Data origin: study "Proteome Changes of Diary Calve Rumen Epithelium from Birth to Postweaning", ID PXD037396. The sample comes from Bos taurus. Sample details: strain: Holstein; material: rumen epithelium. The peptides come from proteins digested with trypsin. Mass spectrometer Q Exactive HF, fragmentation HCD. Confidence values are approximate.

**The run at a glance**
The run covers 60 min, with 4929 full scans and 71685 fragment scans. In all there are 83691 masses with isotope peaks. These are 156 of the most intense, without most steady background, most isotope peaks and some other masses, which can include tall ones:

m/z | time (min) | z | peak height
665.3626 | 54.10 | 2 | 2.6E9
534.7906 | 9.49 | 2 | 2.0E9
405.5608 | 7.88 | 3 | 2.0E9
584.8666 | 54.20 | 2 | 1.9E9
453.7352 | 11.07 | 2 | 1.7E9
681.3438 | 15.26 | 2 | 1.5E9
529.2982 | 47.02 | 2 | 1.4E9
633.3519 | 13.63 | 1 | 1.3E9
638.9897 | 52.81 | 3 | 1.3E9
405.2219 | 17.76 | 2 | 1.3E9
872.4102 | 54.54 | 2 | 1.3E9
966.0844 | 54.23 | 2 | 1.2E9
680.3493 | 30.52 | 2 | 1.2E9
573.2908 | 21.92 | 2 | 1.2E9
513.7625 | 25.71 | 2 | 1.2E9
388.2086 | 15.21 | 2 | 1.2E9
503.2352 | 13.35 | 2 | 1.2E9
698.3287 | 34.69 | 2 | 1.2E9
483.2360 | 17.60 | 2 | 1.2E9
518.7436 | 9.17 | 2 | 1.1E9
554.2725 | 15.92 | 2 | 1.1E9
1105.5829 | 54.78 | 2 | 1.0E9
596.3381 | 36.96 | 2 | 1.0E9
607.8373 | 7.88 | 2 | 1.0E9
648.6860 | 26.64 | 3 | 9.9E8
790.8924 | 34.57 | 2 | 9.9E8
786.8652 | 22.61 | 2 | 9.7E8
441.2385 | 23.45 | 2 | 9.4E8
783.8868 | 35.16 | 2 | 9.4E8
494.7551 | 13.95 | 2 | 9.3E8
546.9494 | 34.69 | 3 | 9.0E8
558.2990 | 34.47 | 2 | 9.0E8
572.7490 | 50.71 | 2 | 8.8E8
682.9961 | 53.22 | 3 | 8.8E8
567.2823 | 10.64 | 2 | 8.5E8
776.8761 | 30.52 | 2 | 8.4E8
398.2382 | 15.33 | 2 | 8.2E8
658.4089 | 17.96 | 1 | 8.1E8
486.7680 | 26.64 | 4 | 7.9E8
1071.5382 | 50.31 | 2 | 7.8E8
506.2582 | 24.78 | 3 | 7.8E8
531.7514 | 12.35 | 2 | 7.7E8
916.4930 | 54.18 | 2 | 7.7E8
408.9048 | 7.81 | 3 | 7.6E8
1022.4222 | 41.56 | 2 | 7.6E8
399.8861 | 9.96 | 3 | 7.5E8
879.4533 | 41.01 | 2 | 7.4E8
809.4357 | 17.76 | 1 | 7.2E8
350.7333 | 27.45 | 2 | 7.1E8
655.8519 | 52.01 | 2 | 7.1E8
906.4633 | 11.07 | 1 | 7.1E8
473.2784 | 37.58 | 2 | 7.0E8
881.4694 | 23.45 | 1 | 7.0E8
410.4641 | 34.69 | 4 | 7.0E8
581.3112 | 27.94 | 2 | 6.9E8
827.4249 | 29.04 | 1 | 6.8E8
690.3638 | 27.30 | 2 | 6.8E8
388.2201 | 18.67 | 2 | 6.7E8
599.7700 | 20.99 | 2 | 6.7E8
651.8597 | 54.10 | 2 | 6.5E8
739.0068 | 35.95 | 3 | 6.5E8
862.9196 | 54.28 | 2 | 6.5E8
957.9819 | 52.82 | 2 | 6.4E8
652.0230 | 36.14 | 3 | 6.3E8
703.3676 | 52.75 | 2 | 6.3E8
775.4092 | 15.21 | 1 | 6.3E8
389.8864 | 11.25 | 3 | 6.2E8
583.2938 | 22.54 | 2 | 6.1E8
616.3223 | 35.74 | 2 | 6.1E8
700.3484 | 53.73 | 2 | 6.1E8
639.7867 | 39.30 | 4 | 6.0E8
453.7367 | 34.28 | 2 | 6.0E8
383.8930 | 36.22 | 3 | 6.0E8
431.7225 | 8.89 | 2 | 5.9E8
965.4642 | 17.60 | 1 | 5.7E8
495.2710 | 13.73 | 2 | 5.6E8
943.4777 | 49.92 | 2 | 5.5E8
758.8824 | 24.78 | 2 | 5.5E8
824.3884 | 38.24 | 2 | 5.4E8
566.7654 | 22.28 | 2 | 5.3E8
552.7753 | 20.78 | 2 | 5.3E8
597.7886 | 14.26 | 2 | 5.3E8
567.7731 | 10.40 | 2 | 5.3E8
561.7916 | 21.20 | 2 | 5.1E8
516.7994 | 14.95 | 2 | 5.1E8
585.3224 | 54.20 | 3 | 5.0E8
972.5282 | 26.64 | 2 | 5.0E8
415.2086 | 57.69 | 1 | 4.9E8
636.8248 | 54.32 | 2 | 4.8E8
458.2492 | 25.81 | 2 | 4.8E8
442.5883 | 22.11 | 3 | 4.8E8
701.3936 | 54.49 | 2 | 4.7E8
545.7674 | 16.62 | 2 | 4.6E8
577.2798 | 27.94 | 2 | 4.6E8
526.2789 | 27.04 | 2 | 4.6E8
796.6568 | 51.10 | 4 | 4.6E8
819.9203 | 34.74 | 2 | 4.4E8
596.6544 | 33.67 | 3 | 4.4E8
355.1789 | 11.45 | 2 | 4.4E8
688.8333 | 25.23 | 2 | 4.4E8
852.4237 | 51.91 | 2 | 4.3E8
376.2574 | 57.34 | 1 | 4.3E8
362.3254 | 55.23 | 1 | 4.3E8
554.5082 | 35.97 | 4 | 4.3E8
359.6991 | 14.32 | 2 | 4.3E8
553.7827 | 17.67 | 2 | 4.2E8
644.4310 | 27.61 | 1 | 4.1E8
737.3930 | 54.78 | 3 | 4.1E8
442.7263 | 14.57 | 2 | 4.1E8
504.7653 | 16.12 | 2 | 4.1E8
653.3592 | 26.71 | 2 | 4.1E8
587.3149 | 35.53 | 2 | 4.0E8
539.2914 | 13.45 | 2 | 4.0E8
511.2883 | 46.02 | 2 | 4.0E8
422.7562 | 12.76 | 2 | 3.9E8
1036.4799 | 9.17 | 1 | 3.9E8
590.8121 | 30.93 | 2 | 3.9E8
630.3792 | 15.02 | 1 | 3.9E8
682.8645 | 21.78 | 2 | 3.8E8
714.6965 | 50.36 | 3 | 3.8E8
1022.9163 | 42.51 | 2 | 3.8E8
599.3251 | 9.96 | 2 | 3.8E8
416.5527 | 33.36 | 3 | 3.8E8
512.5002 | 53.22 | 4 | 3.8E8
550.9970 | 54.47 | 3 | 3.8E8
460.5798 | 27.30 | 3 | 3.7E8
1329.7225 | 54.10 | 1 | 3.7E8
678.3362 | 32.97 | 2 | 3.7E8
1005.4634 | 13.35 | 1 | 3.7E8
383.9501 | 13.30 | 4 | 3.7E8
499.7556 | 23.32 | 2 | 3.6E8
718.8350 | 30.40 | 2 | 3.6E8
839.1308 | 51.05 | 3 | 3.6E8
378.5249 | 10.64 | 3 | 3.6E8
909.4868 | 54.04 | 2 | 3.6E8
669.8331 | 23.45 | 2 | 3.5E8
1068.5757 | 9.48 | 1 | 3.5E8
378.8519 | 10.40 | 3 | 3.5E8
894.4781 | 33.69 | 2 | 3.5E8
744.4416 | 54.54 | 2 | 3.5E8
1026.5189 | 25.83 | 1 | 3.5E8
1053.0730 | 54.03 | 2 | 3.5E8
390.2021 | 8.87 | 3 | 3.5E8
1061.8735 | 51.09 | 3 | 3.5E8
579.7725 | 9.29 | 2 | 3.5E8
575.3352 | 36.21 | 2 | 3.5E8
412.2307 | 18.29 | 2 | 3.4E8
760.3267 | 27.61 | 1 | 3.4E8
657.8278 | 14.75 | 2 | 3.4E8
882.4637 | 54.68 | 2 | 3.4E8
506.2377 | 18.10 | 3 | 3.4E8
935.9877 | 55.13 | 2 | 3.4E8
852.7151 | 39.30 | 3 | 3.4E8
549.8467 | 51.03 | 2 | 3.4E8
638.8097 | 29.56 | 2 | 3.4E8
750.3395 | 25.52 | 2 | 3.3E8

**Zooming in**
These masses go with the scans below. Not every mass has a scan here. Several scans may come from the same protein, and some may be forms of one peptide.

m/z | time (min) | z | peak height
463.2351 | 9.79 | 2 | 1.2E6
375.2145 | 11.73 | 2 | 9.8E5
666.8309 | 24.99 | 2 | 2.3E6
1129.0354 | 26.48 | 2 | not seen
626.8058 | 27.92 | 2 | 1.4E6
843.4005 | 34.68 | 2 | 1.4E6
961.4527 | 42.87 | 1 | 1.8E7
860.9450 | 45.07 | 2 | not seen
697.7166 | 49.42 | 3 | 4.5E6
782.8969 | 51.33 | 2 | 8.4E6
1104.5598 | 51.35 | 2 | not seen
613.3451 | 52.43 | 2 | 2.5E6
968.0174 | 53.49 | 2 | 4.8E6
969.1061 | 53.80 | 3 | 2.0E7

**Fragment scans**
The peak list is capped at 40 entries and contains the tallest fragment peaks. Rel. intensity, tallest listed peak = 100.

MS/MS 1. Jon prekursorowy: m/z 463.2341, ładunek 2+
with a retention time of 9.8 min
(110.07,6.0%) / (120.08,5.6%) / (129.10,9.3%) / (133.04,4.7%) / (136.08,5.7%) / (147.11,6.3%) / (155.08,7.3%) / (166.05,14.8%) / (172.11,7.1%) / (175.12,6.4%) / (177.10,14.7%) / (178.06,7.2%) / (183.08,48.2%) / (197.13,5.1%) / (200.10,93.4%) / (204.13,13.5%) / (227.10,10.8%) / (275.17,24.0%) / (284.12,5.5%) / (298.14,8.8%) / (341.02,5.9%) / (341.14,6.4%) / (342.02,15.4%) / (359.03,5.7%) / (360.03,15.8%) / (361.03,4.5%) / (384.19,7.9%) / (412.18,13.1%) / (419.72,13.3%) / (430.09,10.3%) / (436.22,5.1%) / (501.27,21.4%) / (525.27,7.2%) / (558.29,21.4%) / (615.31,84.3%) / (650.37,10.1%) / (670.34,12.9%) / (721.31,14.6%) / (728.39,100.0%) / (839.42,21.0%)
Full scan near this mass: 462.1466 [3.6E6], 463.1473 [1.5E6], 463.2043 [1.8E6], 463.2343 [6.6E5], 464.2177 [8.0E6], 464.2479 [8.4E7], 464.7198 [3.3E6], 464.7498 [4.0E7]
Match: TGPPHNFR
ID confidence: 90%
Not ruled out: nothing close
Peak assignments:
y5: 670.34
y6(2+): 384.19
y1: 175.12
Imm-H: 110.07
Imm-F: 120.08
y3: 436.22

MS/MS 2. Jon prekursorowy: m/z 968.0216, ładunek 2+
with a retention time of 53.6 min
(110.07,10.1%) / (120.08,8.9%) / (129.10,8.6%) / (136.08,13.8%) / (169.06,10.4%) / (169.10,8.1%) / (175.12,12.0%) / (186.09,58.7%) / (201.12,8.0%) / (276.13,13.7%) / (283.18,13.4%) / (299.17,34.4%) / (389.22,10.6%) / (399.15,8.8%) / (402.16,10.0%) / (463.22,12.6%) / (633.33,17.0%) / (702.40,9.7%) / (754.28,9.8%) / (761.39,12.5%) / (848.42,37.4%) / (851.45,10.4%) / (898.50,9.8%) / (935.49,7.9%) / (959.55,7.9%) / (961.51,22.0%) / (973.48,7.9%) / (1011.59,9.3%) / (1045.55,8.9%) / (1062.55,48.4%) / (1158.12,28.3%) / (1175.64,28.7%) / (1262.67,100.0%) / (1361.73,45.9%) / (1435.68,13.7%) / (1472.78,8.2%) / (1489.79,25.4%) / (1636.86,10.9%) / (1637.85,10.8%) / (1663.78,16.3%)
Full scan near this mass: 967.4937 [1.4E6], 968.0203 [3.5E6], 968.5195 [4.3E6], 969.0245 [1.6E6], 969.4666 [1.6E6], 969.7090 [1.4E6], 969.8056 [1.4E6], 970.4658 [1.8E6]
Match: GQLFQVSLTLSQGLSSGGR
ID confidence: 99%
Not ruled out: nothing close
Peak assignments:
y13: 1262.67
b2: 186.09
y11: 1062.55
y14: 1361.73
y9: 848.42
b3: 299.17
y12: 1175.64
y15: 1489.79
y10: 961.51
y7: 633.33
internal FQ: 276.13
y5: 463.22
y8: 761.39
y1: 175.12
y16: 1636.86
internal QLF: 389.22
b2-NH3: 169.06
Imm-F: 120.08
y15-NH3: 1472.78
internal SL: 201.12

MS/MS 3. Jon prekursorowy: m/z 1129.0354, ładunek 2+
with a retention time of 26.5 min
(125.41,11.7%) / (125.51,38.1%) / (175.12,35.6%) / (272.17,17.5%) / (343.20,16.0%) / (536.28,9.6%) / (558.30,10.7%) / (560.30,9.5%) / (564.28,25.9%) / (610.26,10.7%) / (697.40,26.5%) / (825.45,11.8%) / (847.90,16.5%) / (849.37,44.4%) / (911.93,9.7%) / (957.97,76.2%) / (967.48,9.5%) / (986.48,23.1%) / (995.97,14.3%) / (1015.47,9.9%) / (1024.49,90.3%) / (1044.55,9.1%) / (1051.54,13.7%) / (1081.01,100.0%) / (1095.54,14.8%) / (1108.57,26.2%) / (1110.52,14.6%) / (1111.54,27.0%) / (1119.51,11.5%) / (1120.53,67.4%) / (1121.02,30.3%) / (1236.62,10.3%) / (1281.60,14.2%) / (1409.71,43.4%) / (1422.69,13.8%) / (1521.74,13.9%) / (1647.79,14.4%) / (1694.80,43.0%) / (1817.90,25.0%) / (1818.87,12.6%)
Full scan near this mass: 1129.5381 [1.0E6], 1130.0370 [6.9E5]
Match: GPM(ox)GPPGPQGEQGPEGAPAASVPR
ID confidence: 60%
Not ruled out: GPMGPP(ox)GPQGEQGPEGAPAASVPR (prob. 30%)
Positional isomers that this scan does not fully resolve.
Peak assignments for the first candidate:
prec-NH3(2+): 1120.53
y1: 175.12
y7: 697.40
y12: 1108.57
y2: 272.17
y17: 1647.79
y15: 1422.69
y11: 1051.54
y9: 825.45
b7: 610.26
y13: 1236.62

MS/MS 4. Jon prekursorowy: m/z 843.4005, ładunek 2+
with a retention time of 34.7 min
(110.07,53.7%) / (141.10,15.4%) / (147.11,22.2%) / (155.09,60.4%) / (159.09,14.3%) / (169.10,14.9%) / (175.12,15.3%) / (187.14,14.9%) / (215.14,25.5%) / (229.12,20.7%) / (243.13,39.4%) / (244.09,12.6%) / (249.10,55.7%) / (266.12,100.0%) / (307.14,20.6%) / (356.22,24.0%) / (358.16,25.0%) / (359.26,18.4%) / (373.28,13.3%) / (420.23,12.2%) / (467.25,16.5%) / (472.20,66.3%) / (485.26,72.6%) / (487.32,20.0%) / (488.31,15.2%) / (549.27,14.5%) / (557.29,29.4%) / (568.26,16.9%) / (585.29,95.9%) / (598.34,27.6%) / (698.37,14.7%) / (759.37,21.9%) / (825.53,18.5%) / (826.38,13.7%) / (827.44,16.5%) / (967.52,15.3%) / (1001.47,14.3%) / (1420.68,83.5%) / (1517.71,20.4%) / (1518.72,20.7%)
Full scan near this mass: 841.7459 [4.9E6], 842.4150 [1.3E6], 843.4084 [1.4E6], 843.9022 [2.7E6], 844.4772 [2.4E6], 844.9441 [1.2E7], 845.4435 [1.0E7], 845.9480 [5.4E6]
Match: HQPSWSSEVVELC(cam)K
ID confidence: 90%
Not ruled out: nothing close
Peak assignments:
b2: 266.12
y12: 1420.68
b2-NH3: 249.10
Imm-H: 110.07
y1: 147.11
y2: 307.14
y4: 549.27
Imm-W: 159.09
y3: 420.23

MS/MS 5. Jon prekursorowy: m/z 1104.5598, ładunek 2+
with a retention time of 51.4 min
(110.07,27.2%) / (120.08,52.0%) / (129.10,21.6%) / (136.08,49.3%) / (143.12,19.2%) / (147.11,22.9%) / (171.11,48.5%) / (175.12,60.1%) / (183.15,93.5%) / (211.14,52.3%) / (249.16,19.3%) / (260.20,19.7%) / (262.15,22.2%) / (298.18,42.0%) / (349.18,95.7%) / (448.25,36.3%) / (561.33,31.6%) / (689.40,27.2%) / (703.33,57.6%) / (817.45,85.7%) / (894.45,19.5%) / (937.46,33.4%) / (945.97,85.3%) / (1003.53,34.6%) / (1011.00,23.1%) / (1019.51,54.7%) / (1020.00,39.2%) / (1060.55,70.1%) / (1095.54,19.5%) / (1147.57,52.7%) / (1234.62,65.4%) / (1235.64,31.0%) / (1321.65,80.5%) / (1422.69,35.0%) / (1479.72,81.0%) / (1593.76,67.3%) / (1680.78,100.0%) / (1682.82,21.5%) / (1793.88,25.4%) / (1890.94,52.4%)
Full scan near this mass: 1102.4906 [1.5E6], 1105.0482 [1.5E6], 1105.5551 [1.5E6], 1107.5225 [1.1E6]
Match: AVFPLSNGTSSSGWGAQLVSSR
ID confidence: 99%
Not ruled out: nothing close
Peak assignments:
y17: 1680.78
y3: 349.18
internal PL-CO: 183.15
y8: 817.45
y19(2+): 945.97
y15: 1479.72
y13: 1321.65
y10: 1060.55
y16: 1593.76
y12: 1234.62
y1: 175.12
y14-NH3(2+): 703.33
y20(2+): 1019.51
y11: 1147.57
y19: 1890.94
internal PL: 211.14
Imm-F: 120.08
b2: 171.11
internal PLS: 298.18
y4: 448.25
y14: 1422.69
y9: 1003.53
y19-NH3(2+): 937.46
y5: 561.33
y6: 689.40
y18: 1793.88
y20-NH3(2+): 1011.00
y2: 262.15
prec-H2O(2+): 1095.54
a2: 143.12

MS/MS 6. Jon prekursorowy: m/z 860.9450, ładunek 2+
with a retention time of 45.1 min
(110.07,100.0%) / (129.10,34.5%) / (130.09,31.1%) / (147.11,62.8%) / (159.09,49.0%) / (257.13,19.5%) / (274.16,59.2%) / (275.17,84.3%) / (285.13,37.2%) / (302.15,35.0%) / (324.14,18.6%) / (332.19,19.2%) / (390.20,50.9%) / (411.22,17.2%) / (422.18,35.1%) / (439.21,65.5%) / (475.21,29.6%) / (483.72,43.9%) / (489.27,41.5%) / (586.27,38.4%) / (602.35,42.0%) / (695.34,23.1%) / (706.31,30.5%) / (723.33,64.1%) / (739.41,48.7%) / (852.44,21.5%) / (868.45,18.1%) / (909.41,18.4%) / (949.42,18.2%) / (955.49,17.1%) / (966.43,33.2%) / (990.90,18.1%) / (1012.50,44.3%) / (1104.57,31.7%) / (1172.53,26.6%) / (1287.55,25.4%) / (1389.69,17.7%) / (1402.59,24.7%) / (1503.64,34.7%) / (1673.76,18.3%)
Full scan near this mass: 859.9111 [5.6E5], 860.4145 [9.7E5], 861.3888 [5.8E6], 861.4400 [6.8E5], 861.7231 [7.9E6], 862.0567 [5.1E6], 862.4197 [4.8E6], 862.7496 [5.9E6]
Match: RYTLNVLEDLGDGQK
ID confidence: 90%
Not ruled out: nothing close
Peak assignments:
y2: 275.17
y1: 147.11
y1-H2O: 129.10
b9: 1104.57
y1-NH3: 130.09
prec-NH3(2+): 852.44
y3: 332.19
b12: 1389.69

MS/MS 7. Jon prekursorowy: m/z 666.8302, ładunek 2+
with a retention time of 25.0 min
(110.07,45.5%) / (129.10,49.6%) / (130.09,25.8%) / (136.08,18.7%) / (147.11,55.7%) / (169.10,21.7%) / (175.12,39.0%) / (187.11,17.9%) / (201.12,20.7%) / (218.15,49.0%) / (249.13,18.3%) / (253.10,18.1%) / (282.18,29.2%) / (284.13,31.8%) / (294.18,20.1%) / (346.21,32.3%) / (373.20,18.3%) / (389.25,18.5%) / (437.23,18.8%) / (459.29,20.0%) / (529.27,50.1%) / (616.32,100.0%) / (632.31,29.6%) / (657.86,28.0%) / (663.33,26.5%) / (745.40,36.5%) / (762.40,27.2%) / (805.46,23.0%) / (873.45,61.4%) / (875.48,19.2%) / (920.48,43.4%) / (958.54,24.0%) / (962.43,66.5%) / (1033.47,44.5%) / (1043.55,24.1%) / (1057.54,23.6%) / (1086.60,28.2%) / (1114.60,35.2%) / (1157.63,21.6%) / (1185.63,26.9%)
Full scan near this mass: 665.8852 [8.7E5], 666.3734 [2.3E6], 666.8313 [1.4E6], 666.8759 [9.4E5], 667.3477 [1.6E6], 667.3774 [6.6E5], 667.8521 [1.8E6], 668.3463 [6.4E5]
Match: VSLAGSSDPALC(cam)R
ID confidence: 90%
Not ruled out: nothing close
Peak assignments:
y5: 616.32
y9: 962.43
y10: 1033.47
y1: 175.12
internal DPA: 284.13
b3-H2O: 282.18
b2-H2O: 169.10
b2: 187.11
Looks chimeric with: RSPYAGLQLGAAK, 2+, precursor 666.37. Ions: y1 147.11, y2 218.15, y4 346.21, y5 459.29, b6 632.31, b7 745.40, b8 873.45, b11 1114.60

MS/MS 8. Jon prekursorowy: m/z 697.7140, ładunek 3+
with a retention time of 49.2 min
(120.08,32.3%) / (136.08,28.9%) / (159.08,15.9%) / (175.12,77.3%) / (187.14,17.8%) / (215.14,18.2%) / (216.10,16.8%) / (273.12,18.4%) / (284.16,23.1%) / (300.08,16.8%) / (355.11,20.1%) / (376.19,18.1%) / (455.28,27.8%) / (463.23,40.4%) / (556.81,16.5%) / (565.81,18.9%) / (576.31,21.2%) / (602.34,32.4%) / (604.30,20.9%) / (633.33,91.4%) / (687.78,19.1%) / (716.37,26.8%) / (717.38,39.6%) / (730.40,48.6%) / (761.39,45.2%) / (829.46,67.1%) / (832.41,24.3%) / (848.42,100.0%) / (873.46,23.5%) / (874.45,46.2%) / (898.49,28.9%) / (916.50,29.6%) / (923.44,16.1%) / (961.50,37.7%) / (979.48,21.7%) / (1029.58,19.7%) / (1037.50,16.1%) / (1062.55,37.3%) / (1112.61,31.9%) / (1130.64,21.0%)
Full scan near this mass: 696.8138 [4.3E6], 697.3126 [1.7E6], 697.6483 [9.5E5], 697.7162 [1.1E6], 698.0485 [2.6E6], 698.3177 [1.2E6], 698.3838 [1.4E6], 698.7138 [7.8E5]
Relative to scan 2, this peptide measures about 156.09 Da heavier. Shared peaks include that scan's y1, y5, y7, y8, y9, y10 and y11.
Match: RGQLFQVSLTLSQGLSSGGR
ID confidence: 99%
Not ruled out: nothing close
Peak assignments:
y9: 848.42
y7: 633.33
y1: 175.12
b7: 829.46
b6: 730.40
y8: 761.39
y5: 463.23
y10: 961.50
y11: 1062.55
b5: 602.34
Imm-F: 120.08
b10-H2O: 1112.61
b8: 916.50
b8-H2O: 898.49
b4: 455.28
y6: 576.31
b9: 1029.58
b10(2+): 565.81
internal SQG: 273.12
internal LT: 215.14
y4: 376.19
internal LT-CO: 187.14
internal SQ: 216.10
b10-H2O(2+): 556.81

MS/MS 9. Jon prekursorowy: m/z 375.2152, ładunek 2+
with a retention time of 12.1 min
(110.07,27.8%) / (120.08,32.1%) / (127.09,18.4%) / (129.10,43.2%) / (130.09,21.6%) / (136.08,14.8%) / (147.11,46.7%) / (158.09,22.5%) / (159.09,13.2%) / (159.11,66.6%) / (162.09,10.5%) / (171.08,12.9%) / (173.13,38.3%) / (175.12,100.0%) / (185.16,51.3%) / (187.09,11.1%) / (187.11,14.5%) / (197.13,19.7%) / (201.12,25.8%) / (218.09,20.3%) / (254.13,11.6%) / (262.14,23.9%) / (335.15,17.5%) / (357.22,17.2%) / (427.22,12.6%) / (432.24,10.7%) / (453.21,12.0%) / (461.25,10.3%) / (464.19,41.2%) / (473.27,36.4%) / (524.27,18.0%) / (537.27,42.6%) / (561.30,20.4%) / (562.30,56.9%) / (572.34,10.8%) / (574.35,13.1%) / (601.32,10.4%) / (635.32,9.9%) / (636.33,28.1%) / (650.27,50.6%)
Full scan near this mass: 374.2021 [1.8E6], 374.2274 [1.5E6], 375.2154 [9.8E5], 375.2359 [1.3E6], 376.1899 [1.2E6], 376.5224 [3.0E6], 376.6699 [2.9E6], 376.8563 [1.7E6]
Match: IVTAM(ox)AK
ID confidence: 98%
Not ruled out: nothing close
Peak assignments:
a2: 185.16
y1: 147.11
y1-H2O: 129.10
y5: 537.27
y5-CH4SO: 473.27
y6: 636.33
y2-NH3: 201.12
y1-NH3: 130.09
y6-CH4SO: 572.34

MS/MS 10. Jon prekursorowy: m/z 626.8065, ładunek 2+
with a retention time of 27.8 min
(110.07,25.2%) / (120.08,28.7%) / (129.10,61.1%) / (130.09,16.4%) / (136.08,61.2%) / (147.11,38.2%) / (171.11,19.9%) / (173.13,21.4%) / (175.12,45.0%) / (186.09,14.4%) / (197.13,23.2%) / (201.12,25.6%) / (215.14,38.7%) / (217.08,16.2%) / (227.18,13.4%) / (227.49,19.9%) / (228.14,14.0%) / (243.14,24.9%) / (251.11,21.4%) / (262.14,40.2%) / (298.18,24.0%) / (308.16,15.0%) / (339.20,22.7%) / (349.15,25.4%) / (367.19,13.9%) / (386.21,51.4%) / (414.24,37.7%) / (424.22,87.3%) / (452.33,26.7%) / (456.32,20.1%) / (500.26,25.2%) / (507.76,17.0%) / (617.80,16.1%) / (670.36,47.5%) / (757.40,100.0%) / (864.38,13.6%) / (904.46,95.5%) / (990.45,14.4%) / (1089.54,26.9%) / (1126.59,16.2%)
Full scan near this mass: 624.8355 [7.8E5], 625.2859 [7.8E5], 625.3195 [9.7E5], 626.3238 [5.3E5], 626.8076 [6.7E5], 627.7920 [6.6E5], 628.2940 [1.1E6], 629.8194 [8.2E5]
Match: YGQFSGLNPGGR
ID confidence: 99%
Not ruled out: nothing close
Peak assignments:
y8: 757.40
y9: 904.46
Imm-Y: 136.08
y4: 386.21
y7: 670.36
y1: 175.12
Imm-F: 120.08
y11: 1089.54
b3: 349.15
y5: 500.26
internal GL: 171.11
y10-H2O(2+): 507.76
prec-H2O(2+): 617.80
internal GQ: 186.09
internal LN: 228.14

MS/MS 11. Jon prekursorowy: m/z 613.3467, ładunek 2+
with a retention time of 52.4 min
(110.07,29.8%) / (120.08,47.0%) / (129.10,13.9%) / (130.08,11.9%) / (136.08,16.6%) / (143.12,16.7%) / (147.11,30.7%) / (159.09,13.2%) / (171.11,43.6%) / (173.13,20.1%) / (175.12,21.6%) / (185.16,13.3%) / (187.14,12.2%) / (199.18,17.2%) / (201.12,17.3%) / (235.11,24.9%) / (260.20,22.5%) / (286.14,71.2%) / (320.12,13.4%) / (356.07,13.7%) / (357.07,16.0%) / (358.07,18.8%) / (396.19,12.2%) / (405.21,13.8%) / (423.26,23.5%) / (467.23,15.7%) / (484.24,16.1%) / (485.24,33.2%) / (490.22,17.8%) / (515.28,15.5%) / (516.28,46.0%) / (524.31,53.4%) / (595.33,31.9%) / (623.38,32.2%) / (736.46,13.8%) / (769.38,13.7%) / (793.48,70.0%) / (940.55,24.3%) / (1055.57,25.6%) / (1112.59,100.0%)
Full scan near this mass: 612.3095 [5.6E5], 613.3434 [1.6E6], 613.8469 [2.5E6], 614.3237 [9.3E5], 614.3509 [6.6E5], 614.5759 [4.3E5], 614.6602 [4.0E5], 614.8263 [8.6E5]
Match: IGDFGLVTYLK
ID confidence: 99%
Not ruled out: nothing close
Peak assignments:
y10: 1112.59
b3: 286.14
y7: 793.48
y4: 524.31
Imm-F: 120.08
b2: 171.11
y5: 623.38
y1: 147.11
y9: 1055.57
y8: 940.55
y3: 423.26
y2: 260.20
internal VT-CO: 173.13
b5: 490.22
internal VT: 201.12
a2: 143.12
Imm-Y: 136.08
y1-H2O: 129.10
y6: 736.46
internal GDF: 320.12
y1-NH3: 130.08

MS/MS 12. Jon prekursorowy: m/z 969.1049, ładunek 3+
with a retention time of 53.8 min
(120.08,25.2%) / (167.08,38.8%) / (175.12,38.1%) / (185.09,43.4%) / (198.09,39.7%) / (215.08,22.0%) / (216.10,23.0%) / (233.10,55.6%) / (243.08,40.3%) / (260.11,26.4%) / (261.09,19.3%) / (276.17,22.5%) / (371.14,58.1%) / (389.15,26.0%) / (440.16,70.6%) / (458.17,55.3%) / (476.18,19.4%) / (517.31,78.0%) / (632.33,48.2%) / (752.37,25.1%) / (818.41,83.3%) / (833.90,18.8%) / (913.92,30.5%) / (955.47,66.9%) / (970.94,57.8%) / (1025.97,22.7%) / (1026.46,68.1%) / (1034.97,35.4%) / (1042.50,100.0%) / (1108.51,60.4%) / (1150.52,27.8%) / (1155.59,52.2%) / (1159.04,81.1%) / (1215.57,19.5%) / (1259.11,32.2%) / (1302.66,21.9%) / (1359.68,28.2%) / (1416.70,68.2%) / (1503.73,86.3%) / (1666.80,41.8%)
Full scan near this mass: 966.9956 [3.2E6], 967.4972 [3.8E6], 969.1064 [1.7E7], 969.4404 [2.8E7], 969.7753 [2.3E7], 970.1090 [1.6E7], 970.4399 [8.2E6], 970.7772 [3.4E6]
Match: EMQSLTFQNC(cam)YSGGFLSHWDQLTR
ID confidence: 99%
Not ruled out: nothing close
Peak assignments:
y8: 1042.50
y13: 1503.73
y6: 818.41
y4: 517.31
y12: 1416.70
y17-NH3(2+): 1026.46
y7: 955.47
y18(2+): 1108.51
b3-H2O: 371.14
y16(2+): 970.94
a2: 233.10
b4-H2O: 458.17
y9: 1155.59
y5: 632.33
y14: 1666.80
b2-H2O: 243.08
internal QS-H2O: 198.09
y1: 175.12
y17(2+): 1034.97
y15(2+): 913.92
y11: 1359.68
y19-NH3(2+): 1150.52
internal MQ: 260.11
b3: 389.15
Imm-F: 120.08
y13(2+): 752.37
internal QS: 216.10
y17-H2O(2+): 1025.97
y2: 276.17
y10: 1302.66
y20(2+): 1215.57
b4: 476.18
b2: 261.09
y14(2+): 833.90

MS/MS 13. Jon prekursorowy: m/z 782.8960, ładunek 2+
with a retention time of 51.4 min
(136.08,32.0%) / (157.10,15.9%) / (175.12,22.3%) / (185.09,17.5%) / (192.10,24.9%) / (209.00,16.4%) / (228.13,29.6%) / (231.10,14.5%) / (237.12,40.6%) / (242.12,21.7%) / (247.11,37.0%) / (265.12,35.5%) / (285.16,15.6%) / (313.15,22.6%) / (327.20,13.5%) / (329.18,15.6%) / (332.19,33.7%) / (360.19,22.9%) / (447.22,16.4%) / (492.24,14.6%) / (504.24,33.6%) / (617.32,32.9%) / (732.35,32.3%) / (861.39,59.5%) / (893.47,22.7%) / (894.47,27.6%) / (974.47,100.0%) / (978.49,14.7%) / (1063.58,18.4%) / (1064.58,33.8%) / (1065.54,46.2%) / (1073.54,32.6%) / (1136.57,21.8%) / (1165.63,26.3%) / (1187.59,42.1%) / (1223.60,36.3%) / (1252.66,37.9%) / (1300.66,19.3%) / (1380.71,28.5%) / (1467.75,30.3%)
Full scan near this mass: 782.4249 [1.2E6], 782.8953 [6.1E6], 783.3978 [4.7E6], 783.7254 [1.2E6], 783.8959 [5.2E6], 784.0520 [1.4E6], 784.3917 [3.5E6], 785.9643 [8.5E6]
Match: YTLNVLEDLGDGQK
ID confidence: 99%
Not ruled out: nothing close
Peak assignments:
y9: 974.47
y8: 861.39
y11: 1187.59
a2: 237.12
b2-H2O: 247.11
b2: 265.12
y3: 332.19
y5: 504.24
y6: 617.32
y10: 1073.54
y7: 732.35
Imm-Y: 136.08
internal LN: 228.13
b3-H2O: 360.19
y12: 1300.66
y4: 447.22
internal TLN: 329.18
b4: 492.24
internal LNV: 327.20

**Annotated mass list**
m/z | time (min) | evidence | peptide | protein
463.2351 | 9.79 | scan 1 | TGPPHNFR | EIF2AK2
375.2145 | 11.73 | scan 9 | IVTAM(ox)AK | ECHS1
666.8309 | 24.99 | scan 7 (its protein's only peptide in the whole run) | VSLAGSSDPALC(cam)R | ENTPD2 (rests on one peptide)
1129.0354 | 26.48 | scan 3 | GPM(ox)GPPGPQGEQGPEGAPAASVPR (site uncertain) | EMILIN1
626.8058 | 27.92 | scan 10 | YGQFSGLNPGGR | PPP1CA
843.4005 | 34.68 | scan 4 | HQPSWSSEVVELC(cam)K | ADA
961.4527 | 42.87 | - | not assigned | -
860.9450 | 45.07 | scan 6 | RYTLNVLEDLGDGQK | PLS3
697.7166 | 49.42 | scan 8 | RGQLFQVSLTLSQGLSSGGR | TGM3
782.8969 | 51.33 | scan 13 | YTLNVLEDLGDGQK | PLS3
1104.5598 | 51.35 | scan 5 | AVFPLSNGTSSSGWGAQLVSSR | TGM3
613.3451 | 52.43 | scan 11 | IGDFGLVTYLK | EIF2AK2
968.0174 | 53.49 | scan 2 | GQLFQVSLTLSQGLSSGGR | TGM3
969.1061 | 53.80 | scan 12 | EMQSLTFQNC(cam)YSGGFLSHWDQLTR | ECHS1

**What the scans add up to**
- Scans 1 and 11: 2 peptides of Interferon-induced, double-stranded RNA-activated protein kinase (EIF2AK2, F6Q5B6). These scans cover residues 33-40 and 417-427 of its 538 residues.
- Scans 2, 5 and 8: 3 peptides of Protein-glutamine gamma-glutamyltransferase E (TGM3, A6QP57). These scans cover residues 32-51 and 70-91 of its 691 residues.
- Scans 6 and 13: 2 peptides of Plastin-3 (PLS3, A7E3Q8). These scans cover residues 504-518 of its 630 residues.
- Scans 9 and 12: 2 peptides of Enoyl-CoA hydratase, mitochondrial (ECHS1, Q58DM8). These scans cover residues 102-125 and 235-241 of its 290 residues.